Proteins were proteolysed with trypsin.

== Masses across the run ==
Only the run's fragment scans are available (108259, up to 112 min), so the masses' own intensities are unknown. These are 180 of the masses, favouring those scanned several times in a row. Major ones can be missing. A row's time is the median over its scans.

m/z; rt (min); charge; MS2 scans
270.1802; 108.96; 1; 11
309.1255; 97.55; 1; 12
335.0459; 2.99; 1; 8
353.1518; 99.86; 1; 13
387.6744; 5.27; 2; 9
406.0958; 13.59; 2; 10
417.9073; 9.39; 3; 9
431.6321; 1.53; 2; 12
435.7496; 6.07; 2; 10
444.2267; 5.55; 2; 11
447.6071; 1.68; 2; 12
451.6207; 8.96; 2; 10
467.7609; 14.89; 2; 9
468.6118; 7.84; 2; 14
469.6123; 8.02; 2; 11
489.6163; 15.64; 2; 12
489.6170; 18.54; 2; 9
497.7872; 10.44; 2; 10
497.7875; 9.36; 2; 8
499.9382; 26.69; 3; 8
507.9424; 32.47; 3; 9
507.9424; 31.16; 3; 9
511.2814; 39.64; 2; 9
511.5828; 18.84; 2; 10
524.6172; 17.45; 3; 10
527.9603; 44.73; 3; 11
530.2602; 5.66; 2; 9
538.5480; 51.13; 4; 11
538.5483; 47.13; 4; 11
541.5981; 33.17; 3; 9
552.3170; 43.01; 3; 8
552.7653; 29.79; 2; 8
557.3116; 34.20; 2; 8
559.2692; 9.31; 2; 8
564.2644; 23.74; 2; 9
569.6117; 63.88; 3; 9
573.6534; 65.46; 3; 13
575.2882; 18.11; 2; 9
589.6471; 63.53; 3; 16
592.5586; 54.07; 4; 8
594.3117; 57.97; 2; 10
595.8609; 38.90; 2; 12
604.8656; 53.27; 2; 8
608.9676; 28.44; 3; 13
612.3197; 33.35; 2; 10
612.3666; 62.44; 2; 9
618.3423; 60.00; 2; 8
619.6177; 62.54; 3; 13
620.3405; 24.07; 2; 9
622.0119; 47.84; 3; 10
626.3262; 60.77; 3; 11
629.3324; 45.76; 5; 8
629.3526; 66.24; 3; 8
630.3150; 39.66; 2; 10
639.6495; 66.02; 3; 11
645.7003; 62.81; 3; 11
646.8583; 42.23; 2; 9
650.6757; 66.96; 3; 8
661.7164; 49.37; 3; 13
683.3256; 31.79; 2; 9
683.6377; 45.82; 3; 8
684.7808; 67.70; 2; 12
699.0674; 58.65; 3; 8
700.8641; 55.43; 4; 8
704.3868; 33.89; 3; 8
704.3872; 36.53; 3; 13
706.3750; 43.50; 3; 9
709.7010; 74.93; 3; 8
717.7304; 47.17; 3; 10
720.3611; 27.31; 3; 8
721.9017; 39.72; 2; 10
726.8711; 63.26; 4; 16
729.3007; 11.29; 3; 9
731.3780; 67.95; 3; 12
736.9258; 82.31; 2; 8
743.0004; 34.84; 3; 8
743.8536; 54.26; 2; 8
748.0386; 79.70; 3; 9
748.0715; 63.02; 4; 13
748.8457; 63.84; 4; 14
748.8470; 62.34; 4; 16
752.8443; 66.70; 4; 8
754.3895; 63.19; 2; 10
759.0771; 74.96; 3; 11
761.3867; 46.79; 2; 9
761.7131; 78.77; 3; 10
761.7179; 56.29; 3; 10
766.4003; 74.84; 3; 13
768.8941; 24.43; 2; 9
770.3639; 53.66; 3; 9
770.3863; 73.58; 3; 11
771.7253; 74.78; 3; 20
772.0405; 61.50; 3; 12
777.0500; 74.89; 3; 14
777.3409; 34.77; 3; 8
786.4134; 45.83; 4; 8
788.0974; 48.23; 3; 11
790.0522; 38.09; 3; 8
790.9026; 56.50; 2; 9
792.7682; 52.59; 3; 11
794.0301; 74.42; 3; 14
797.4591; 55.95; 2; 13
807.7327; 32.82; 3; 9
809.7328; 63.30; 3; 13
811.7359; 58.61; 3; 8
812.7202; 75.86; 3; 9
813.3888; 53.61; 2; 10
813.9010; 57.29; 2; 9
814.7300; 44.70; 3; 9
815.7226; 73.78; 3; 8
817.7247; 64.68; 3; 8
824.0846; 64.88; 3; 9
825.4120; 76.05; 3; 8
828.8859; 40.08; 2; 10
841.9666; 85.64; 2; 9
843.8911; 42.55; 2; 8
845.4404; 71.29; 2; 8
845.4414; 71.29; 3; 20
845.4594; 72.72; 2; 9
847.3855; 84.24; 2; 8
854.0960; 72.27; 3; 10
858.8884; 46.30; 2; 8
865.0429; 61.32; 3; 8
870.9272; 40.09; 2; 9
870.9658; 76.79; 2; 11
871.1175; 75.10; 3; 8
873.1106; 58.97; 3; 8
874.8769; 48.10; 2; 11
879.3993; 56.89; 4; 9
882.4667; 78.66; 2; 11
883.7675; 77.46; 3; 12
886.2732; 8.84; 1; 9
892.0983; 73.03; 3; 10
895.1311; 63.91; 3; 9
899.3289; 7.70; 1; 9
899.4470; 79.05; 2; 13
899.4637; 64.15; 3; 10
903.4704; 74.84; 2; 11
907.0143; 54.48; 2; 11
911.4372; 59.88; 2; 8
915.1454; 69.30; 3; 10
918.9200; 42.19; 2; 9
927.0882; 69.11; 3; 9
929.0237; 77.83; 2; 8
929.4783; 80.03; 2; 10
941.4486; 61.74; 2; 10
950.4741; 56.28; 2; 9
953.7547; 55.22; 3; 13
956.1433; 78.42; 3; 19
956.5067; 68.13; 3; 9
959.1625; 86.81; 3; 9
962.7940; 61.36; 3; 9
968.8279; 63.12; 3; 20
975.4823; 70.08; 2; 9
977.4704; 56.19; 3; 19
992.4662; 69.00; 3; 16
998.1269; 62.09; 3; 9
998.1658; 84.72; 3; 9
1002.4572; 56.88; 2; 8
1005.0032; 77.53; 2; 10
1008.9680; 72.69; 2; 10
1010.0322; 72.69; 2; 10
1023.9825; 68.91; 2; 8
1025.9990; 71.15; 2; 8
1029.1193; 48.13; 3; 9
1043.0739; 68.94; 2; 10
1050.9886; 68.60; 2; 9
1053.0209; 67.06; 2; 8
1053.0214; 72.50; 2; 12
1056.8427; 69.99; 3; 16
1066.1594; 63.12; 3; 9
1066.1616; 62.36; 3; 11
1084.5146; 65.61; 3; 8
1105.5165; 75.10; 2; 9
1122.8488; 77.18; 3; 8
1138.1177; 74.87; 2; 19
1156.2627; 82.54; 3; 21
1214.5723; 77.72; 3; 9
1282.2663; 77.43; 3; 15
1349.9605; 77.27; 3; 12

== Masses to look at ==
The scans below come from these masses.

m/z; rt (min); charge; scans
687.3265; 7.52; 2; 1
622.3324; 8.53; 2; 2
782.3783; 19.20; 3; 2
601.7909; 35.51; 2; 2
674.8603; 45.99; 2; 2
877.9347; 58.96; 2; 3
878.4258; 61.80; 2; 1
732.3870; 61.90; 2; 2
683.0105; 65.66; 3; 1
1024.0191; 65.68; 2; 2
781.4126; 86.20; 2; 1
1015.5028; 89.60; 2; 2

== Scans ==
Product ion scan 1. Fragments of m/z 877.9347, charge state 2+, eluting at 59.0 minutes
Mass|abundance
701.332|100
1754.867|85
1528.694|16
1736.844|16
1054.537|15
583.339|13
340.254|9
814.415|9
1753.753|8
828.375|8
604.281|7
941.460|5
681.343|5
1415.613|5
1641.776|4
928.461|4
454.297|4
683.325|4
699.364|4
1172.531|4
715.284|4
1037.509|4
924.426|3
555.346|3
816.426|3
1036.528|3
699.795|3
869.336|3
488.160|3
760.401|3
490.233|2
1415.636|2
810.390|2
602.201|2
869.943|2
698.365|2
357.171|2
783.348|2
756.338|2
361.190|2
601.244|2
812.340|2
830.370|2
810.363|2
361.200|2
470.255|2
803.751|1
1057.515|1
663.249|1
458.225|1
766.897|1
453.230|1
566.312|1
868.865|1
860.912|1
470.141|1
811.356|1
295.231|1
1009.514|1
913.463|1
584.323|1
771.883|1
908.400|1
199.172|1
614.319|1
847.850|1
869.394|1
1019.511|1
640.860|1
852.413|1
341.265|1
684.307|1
Peptide call: LLLNEDENIPNEWR
Confidence: confident
Explained peaks:
y5	701.33
parent	1754.87
y12	1528.69
b9	1054.54
b5	583.34
b3	340.25
y6	814.42
y4	604.28
b8	941.46
b6-NH3	681.34
y11	1415.61
y13	1641.78
y7	928.46
b4	454.30
y5-H2O	683.33
y9	1172.53
b9-NH3	1037.51
b8-NH3	924.43
a5	555.35
b9-H2O	1036.53
y11-NH3++	699.80
int NEDE	488.16
y3	490.23
b7-NH3	810.39
b6	698.37
y12-NH3++	756.34
y2	361.20
int LLNE	470.26
y8	1057.52
b5-NH3	566.31
a8	913.46
y5-NH3	684.31

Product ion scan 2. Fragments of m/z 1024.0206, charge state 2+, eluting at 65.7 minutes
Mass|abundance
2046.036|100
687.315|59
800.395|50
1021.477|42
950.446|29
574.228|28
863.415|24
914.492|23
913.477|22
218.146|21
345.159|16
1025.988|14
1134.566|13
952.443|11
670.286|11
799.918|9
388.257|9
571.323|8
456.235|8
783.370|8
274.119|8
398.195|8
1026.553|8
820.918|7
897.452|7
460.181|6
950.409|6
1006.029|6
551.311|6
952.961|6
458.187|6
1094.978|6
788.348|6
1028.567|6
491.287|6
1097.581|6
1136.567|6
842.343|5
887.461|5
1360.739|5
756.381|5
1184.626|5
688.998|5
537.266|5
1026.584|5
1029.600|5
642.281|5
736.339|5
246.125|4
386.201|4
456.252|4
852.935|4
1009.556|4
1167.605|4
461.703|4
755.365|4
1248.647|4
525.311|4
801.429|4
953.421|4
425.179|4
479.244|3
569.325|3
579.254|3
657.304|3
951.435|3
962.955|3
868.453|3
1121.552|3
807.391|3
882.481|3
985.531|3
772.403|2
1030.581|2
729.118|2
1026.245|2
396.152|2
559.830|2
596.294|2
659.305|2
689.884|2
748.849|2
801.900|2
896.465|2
Peptide call: C[Carbamidomethyl]IANDIIIIASGC[Carbamidomethyl]SAQAAAK
Confidence: confident
Explained peaks:
b6	687.32
b7	800.40
y11	1021.48
y10	950.45
b5	574.23
y9	863.42
b8	913.48
y2	218.15
b3	345.16
y12	1134.57
b6-NH3	670.29
b7-NH3	783.37
b2	274.12
b9	1026.55
b10	1097.58
y18++	887.46
y14	1360.74
b11	1184.63
a2	246.13
b9-NH3	1009.56
b11-NH3	1167.61
a7	772.40
b8-NH3	896.47

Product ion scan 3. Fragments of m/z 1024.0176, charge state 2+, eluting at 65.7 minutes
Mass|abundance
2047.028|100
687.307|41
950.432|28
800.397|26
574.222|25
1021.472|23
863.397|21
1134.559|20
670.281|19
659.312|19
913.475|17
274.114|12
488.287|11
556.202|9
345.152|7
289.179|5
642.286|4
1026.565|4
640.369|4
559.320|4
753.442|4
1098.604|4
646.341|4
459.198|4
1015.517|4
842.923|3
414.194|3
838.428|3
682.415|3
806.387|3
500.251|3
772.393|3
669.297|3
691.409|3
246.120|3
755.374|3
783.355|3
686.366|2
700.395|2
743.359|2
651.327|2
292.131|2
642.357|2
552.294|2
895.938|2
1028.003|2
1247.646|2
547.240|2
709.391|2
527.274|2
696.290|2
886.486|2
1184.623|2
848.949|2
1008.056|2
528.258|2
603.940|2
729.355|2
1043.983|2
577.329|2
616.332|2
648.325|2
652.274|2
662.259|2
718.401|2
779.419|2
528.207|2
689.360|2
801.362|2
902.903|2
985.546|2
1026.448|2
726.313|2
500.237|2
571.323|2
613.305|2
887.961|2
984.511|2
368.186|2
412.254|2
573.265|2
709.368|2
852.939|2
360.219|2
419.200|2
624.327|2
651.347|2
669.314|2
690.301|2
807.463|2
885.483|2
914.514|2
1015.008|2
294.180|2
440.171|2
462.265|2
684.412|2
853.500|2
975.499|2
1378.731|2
The same precursor as scan 2 and at about the same time. The peaks in common include scan 2's b7, b8, b9, b11, y9, y10, y11 and y12.
Peptide call: C[Carbamidomethyl]IANDIIIIASGC[Carbamidomethyl]SAQAAAK
Confidence: confident
Explained peaks:
parent	2047.03
b6	687.31
y10	950.43
b7	800.40
b5	574.22
y11	1021.47
y9	863.40
y12	1134.56
b6-NH3	670.28
a6	659.31
b8	913.48
y5	488.29
b9	1026.57
y6	559.32
y7	646.34
b4	459.20
parent-NH3++	1015.52
y17-H2O++	842.92
int IAND	414.19
y8	806.39
b6-H2O	669.30
b7-NH3	783.36
y13	1247.65
b11	1184.62
y4	360.22
y13++	624.33
a8	885.48
parent-H2O++	1015.01

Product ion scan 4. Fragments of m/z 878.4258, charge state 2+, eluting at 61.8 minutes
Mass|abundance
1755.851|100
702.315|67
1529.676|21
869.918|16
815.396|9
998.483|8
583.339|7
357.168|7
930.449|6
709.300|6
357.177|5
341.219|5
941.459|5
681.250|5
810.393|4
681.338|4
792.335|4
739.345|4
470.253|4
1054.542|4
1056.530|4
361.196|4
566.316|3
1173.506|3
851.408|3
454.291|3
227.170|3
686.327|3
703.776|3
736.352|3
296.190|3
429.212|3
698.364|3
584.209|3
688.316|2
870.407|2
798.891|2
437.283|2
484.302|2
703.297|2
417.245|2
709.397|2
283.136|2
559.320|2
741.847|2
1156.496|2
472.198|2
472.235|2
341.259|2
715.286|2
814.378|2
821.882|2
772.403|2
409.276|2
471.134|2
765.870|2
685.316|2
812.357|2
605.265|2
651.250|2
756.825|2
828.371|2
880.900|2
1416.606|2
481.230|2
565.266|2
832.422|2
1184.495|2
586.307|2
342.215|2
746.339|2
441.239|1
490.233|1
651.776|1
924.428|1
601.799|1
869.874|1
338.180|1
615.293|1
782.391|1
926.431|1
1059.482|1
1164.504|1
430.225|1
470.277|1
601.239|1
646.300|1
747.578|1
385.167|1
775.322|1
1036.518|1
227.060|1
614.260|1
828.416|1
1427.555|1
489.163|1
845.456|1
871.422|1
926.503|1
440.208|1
Compared with scan 1, this peptide measures about 0.98 Da heavier. Shared peaks include that scan's b4, b5, b6, b8, b9, y2 and y3. Shifted by that mass: that scan's y4 to 605.27, y5 to 702.32, y6 to 815.40, y9 to 1173.51, y11 to 1416.61.
Peptide call: LLLNEDENIPN[Deamidated]EWR
Confidence: confident
Explained peaks:
parent	1755.85
y5	702.32
y12	1529.68
parent-NH3++	869.92
y6	815.40
b5	583.34
int LLN	341.22
b8	941.46
b7-NH3	810.39
b6-NH3	681.34
b9	1054.54
y2	361.20
b5-NH3	566.32
y9	1173.51
b4	454.29
b2	227.17
b6	698.36
y9-NH3	1156.50
int LNED	472.20
y13++	821.88
y4	605.27
y12-NH3++	756.83
y11	1416.61
y3	490.23
y10++	651.78
b8-NH3	924.43
b9-H2O	1036.52
int NIPN[Deamidated]	440.21

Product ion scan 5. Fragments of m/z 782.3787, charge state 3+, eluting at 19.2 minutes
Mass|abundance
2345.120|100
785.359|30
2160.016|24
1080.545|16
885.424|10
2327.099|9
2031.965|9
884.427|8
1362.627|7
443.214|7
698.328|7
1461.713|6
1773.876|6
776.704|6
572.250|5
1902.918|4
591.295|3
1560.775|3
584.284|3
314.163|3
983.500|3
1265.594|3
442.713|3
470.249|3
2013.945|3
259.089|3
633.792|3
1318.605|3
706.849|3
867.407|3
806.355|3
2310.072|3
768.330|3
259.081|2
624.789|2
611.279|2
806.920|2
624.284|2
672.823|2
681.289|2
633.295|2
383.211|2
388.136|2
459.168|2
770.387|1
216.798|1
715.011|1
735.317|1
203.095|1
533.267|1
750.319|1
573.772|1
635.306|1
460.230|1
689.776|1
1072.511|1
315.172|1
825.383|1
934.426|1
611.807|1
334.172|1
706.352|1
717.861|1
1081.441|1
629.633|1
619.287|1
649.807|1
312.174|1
Peptide call: AIEEEYAKTETPVVSNNSAHR
Confidence: confident
Explained peaks:
parent	2345.12
y7	785.36
y10	1080.55
y18	2031.97
y8	884.43
b12	1362.63
b4	443.21
y6	698.33
b13	1461.71
y16	1773.88
parent-NH3+++	776.70
b5	572.25
y17	1902.92
y11++	591.30
b14	1560.78
y5	584.28
b3	314.16
y9	983.50
b11	1265.59
y8++	442.71
y4	470.25
y18-H2O	2013.95
int EE	259.09
b11++ M+1	633.79
y8-NH3	867.41
b7	806.36
y7-NH3	768.33
b11-NH3++	624.79
b11-H2O++	624.28
b12-H2O++	672.82
y6-NH3	681.29
b11++	633.30
y3	383.21
int EEE	388.14
y14++	770.39
b6	735.32
b10-H2O++	573.77
y19-NH3++	1072.51
y13++	706.35
y2	312.17

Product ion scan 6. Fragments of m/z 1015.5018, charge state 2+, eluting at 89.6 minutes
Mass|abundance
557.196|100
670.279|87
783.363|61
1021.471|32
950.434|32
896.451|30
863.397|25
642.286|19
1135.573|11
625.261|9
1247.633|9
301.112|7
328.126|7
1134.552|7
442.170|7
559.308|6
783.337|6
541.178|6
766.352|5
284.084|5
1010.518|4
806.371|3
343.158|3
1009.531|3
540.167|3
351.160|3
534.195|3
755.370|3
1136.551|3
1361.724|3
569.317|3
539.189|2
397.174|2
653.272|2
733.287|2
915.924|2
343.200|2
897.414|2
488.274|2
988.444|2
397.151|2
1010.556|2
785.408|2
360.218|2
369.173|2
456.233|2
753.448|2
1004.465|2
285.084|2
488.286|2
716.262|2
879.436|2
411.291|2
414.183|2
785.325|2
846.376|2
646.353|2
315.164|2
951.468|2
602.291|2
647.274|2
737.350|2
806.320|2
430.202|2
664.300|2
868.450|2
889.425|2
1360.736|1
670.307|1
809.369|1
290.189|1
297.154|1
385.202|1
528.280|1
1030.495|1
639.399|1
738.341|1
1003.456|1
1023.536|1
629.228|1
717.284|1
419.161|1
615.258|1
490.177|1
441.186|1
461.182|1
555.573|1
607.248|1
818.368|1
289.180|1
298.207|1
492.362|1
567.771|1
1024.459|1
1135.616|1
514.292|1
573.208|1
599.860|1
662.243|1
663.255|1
Against scan 3, the neutral mass is about 17.03 Da lighter. Recurring here: scan 3's y6, y7, y8, y9, y10, y11, y12 and y13. Moved by the same mass: that scan's b4 to 442.17, b5 to 557.20, b6 to 670.28, b7 to 783.36, b8 to 896.45.
Peptide call: C[Pyro-carbamidomethyl]IANDIIIIASGC[Carbamidomethyl]SAQAAAK
Confidence: likely
Explained peaks:
b5	557.20
b6	670.28
b7	783.36
y11	1021.47
y10	950.43
b8	896.45
y9	863.40
a6	642.29
y13	1247.63
int AND	301.11
b3	328.13
y12	1134.55
b4	442.17
y6	559.31
b7-NH3	766.35
y8	806.37
int NDI	343.16
b9	1009.53
b5-NH3	540.17
a7	755.37
b5-H2O	539.19
b6-NH3	653.27
y4-NH3	343.20
y4	360.22
y11-NH3	1004.47
y5	488.29
b8-NH3	879.44
int IIIA	411.29
y9-NH3	846.38
y7	646.35
a8	868.45
y14	1360.74
y11-H2O	1003.46
y3	289.18
y12++	567.77

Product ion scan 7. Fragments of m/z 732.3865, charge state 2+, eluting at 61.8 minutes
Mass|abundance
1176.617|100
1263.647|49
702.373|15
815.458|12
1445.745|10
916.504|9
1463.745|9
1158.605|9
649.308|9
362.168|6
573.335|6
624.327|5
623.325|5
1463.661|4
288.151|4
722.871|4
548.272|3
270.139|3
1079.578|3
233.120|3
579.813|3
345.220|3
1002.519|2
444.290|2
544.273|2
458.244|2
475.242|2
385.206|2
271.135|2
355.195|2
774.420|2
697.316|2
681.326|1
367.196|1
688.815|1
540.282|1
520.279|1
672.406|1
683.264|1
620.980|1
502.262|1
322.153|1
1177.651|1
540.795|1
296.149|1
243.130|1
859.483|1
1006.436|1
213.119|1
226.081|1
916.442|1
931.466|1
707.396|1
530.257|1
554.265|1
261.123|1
Peptide call: SLSPYTLEEVVAR
Confidence: confident
Explained peaks:
y10	1176.62
y11	1263.65
y6	702.37
y7	815.46
y8	916.50
y10-H2O	1158.61
b6	649.31
int PYT	362.17
y5	573.34
y11-H2O++	623.33
b3	288.15
b5	548.27
b3-H2O	270.14
y9	1079.58
y10-H2O++	579.81
y3	345.22
y4	444.29
b4	385.21
b4-H2O	367.20
y9++	540.28
int LE	243.13
b5-H2O	530.26
int PY	261.12

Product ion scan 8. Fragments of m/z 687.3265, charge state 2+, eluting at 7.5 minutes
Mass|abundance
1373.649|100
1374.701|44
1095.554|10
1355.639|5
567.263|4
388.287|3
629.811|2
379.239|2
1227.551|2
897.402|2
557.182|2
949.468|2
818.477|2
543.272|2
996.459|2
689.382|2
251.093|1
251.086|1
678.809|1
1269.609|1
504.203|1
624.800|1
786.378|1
Peptide call: DYYDKDADLKK
Confidence: probable
Explained peaks:
parent	1373.65
y9	1095.55
y3	388.29
y10++	629.81
b4	557.18
y6	689.38
parent-NH3++	678.81

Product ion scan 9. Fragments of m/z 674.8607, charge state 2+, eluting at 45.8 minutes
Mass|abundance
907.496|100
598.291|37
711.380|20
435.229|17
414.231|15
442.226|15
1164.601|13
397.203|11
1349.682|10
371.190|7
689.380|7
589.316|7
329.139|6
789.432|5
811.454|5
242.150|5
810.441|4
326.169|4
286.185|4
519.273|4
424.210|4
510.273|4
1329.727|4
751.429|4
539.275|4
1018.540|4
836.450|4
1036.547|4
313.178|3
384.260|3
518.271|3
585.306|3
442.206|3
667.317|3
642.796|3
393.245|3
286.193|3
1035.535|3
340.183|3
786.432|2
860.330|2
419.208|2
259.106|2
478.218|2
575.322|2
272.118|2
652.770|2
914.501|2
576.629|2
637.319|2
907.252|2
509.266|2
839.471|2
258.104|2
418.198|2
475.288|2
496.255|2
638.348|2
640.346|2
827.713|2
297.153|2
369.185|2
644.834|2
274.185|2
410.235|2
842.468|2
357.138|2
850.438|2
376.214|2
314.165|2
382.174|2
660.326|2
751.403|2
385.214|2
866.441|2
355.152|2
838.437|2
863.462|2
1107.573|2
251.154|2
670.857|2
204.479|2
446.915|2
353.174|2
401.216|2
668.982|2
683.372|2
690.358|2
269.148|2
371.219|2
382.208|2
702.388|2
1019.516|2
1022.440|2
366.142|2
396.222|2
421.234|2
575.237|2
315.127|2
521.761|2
Peptide call: ALGAEPVIYPYR
Confidence: confident
Explained peaks:
y7	907.50
y4	598.29
y5	711.38
y3	435.23
a5	414.23
b5	442.23
y10	1164.60
int AEPV	397.20
int LGAE	371.19
b3	242.15
y6	810.44
int EPV	326.17
b5-H2O	424.21
y8-NH3++	510.27
b8	751.43
b6	539.28
y8-H2O	1018.54
y8	1036.55
b9	914.50
int GAE	258.10
y3-NH3	418.20
b7	638.35
y9	1107.57
y8-NH3	1019.52

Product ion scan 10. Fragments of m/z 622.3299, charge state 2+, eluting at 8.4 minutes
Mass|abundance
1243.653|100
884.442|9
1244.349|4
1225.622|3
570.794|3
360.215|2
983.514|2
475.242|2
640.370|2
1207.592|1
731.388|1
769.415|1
Peptide call: LREQIEDVNK
Confidence: probable
Explained peaks:
parent	1243.65
b7	884.44
y3	360.22
b8	983.51
y4	475.24
b5	640.37
b6	769.42

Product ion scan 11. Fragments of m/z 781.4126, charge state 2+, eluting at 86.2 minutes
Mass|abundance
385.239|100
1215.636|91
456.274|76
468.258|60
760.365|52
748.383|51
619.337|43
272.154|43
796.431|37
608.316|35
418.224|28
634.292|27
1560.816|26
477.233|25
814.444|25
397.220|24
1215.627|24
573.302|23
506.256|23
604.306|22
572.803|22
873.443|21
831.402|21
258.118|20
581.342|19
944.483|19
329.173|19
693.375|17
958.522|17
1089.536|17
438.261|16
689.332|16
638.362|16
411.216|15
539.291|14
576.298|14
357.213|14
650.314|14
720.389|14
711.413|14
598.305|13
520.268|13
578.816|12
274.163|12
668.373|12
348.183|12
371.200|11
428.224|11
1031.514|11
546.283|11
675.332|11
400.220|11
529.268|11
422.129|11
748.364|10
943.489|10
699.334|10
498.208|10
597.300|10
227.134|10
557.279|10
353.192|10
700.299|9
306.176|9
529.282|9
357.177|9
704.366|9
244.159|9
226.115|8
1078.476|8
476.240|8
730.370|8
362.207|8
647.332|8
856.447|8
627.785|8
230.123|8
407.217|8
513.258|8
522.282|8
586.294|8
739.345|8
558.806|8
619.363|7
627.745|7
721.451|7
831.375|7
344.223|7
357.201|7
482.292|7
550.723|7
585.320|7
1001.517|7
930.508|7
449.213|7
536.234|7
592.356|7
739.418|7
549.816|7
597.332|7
Peptide call: TAVIAYEPIWAIGTG
Confidence: confident
Explained peaks:
b4	385.24
b11	1215.64
b5	456.27
int PIWA	468.26
b7	748.38
b6	619.34
b3	272.15
y8-H2O	796.43
y5	418.22
int IAYE	477.23
y8	814.44
int PIW	397.22
y6	604.31
int PIWAI	581.34
y4-H2O	329.17
b9	958.52
b5-H2O	438.26
int PIWAIG	638.36
a7	720.39
int WAIG	428.22
y5-H2O	400.22
y9	943.49
a3	244.16
b7-H2O	730.37
y6-H2O	586.29

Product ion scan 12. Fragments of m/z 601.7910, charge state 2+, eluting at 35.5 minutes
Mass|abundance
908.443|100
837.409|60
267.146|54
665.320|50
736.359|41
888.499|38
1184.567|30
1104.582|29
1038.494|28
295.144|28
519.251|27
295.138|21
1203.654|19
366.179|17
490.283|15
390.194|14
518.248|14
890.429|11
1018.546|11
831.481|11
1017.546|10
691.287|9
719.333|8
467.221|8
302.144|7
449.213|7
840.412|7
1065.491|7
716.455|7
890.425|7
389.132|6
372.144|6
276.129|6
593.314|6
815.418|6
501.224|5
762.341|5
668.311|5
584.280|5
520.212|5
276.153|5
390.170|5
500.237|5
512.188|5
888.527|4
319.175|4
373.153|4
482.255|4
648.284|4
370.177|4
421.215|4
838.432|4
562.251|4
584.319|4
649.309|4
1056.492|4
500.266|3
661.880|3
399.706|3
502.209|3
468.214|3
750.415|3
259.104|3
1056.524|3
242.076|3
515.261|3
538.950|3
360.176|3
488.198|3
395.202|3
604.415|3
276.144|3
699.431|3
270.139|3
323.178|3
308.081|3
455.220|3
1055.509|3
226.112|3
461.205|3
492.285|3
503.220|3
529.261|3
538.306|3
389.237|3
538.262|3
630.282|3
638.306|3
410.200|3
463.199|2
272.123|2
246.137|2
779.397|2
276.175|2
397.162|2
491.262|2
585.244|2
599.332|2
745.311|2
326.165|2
Peptide call: FFATAFQNEK
Confidence: confident
Explained peaks:
y8	908.44
y7	837.41
a2	267.15
y5	665.32
y6	736.36
y9-NH3	1038.49
b2	295.14
y9-H2O++	519.25
b3	366.18
y3	390.19
y4	518.25
y8-H2O	890.43
y6-NH3	719.33
b4	467.22
b4-H2O	449.21
y4-NH3	501.22
y2	276.15
y4-H2O	500.24
y5-NH3	648.28
b9	1056.49
y6-NH3++	360.18
y9	1055.51
b5	538.26
y7-H2O++	410.20
Likely interfering peptide: VSEGDIITIEK (2+, m/z 602.32): y3 389.24, b5 488.20, y4 490.28, y6 716.46, y7 831.48, y8 888.50, y9 1017.55

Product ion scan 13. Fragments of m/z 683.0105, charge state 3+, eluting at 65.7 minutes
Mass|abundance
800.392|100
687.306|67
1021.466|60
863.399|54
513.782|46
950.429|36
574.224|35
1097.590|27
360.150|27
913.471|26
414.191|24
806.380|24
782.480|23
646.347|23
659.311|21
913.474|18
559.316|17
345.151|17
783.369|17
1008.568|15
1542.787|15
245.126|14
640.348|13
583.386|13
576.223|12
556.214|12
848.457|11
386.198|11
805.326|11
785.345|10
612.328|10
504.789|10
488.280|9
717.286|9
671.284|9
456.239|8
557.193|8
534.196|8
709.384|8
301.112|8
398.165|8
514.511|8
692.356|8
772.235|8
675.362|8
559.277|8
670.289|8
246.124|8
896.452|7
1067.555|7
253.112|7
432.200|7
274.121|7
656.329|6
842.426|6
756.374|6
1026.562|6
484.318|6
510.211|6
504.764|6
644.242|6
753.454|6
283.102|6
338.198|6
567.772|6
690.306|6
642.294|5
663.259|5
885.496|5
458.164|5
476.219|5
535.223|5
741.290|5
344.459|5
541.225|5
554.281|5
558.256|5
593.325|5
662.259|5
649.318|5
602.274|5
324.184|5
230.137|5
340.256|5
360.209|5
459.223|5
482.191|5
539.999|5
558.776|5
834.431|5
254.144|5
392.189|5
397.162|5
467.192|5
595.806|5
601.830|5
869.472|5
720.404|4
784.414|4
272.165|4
The same neutral mass as scan 3, at another charge and at about the same time. Shared peaks include scan 3's b9, y5, y6, y7, y8, y9, y10 and y11.
Peptide call: C[Carbamidomethyl]IANDIIIIASGC[Carbamidomethyl]SAQAAAK
Confidence: confident
Explained peaks:
b7	800.39
b6	687.31
y11	1021.47
y9	863.40
y10	950.43
b5	574.22
b10	1097.59
y8	806.38
y7	646.35
a6	659.31
b8	913.47
y6	559.32
b3	345.15
b7-NH3	783.37
b5-H2O	556.21
y5	488.28
int NDII	456.24
b5-NH3	557.19
int AND	301.11
b6-NH3	670.29
a2	246.12
b8-NH3	896.45
y9++	432.20
b2	274.12
b9	1026.56
y12++	567.77
int III	340.26
y12-H2O++	558.78

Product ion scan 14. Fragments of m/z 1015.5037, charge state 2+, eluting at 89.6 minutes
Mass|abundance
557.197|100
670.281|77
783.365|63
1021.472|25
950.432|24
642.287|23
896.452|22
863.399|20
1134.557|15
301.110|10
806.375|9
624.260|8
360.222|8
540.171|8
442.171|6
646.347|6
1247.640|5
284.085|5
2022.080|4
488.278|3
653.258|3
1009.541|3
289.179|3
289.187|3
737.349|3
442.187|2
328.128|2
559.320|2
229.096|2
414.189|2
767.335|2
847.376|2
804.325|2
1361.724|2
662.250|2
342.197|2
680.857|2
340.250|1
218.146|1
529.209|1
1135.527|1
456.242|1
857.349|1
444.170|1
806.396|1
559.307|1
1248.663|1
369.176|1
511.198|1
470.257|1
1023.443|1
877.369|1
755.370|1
Compared with scan 13, this peptide measures about 17.02 Da lighter. Recurring here: that scan's y5, y6, y7, y8, y9, y10 and y11. Shifted by that mass: that scan's b3 to 328.13, b5 to 557.20, b6 to 670.28, b7 to 783.37, b8 to 896.45.
Peptide call: C[Pyro-carbamidomethyl]IANDIIIIASGC[Carbamidomethyl]SAQAAAK
Confidence: likely
Explained peaks:
b5	557.20
b6	670.28
b7	783.37
y11	1021.47
y10	950.43
a6	642.29
b8	896.45
y9	863.40
y12	1134.56
int AND	301.11
y8	806.38
y4	360.22
b5-NH3	540.17
b4	442.17
y7	646.35
y13	1247.64
y5	488.28
b6-NH3	653.26
b9	1009.54
y3	289.19
b3	328.13
y6	559.32
a2	229.10
int DII	342.20
y14++	680.86
y2	218.15
int NDII	456.24
a7	755.37

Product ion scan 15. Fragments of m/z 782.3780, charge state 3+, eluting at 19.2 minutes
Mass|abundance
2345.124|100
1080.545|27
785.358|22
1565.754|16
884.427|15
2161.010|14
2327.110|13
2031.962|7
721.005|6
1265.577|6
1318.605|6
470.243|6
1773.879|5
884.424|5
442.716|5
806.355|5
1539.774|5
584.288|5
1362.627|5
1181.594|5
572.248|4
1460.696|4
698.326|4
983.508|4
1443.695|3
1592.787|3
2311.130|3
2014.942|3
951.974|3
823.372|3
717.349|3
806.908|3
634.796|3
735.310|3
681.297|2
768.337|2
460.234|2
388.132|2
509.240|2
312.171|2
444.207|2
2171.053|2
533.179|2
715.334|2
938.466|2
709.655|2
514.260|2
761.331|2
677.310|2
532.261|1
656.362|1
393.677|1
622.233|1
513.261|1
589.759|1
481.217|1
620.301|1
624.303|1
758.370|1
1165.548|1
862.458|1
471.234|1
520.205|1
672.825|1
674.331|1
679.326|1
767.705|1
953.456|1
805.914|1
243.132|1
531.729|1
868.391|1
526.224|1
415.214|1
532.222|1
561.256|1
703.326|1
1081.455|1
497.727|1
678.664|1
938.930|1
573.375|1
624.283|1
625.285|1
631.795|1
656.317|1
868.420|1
Same precursor as scan 5 and at about the same time. Shared peaks include that scan's y6, y7, y8, y8++, y9, y10, y16 and y18.
Peptide call: AIEEEYAKTETPVVSNNSAHR
Confidence: confident
Explained peaks:
parent	2345.12
y10	1080.55
y7	785.36
y8	884.43
y19	2161.01
y18	2031.96
y19+++	721.01
b11	1265.58
y4	470.24
y16	1773.88
y8++	442.72
b7	806.36
y14	1539.77
y5	584.29
b12	1362.63
y11	1181.59
b5	572.25
y6	698.33
y9	983.51
b13-H2O	1443.70
y15-H2O	1592.79
y18-NH3	2014.94
y17++	951.97
b6	735.31
y6-NH3	681.30
y7-NH3	768.34
int KTET	460.23
int EEE	388.13
b9-H2O++	509.24
y2	312.17
b20	2171.05
b17++	938.47
y10-NH3++	532.26
b11-H2O++	624.30
b12-H2O++	672.83
y15++	805.91
int IE	243.13

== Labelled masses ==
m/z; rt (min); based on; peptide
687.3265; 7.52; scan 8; DYYDKDADLKK
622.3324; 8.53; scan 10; LREQIEDVNK
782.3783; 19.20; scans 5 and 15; AIEEEYAKTETPVVSNNSAHR
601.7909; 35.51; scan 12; FFATAFQNEK
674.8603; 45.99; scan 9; ALGAEPVIYPYR
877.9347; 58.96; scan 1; LLLNEDENIPNEWR
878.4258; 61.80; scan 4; LLLNEDENIPN[Deamidated]EWR
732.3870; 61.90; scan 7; SLSPYTLEEVVAR
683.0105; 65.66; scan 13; C[Carbamidomethyl]IANDIIIIASGC[Carbamidomethyl]SAQAAAK
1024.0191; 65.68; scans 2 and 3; C[Carbamidomethyl]IANDIIIIASGC[Carbamidomethyl]SAQAAAK
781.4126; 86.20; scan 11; TAVIAYEPIWAIGTG
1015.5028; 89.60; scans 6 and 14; C[Pyro-carbamidomethyl]IANDIIIIASGC[Carbamidomethyl]SAQAAAK (uncertain)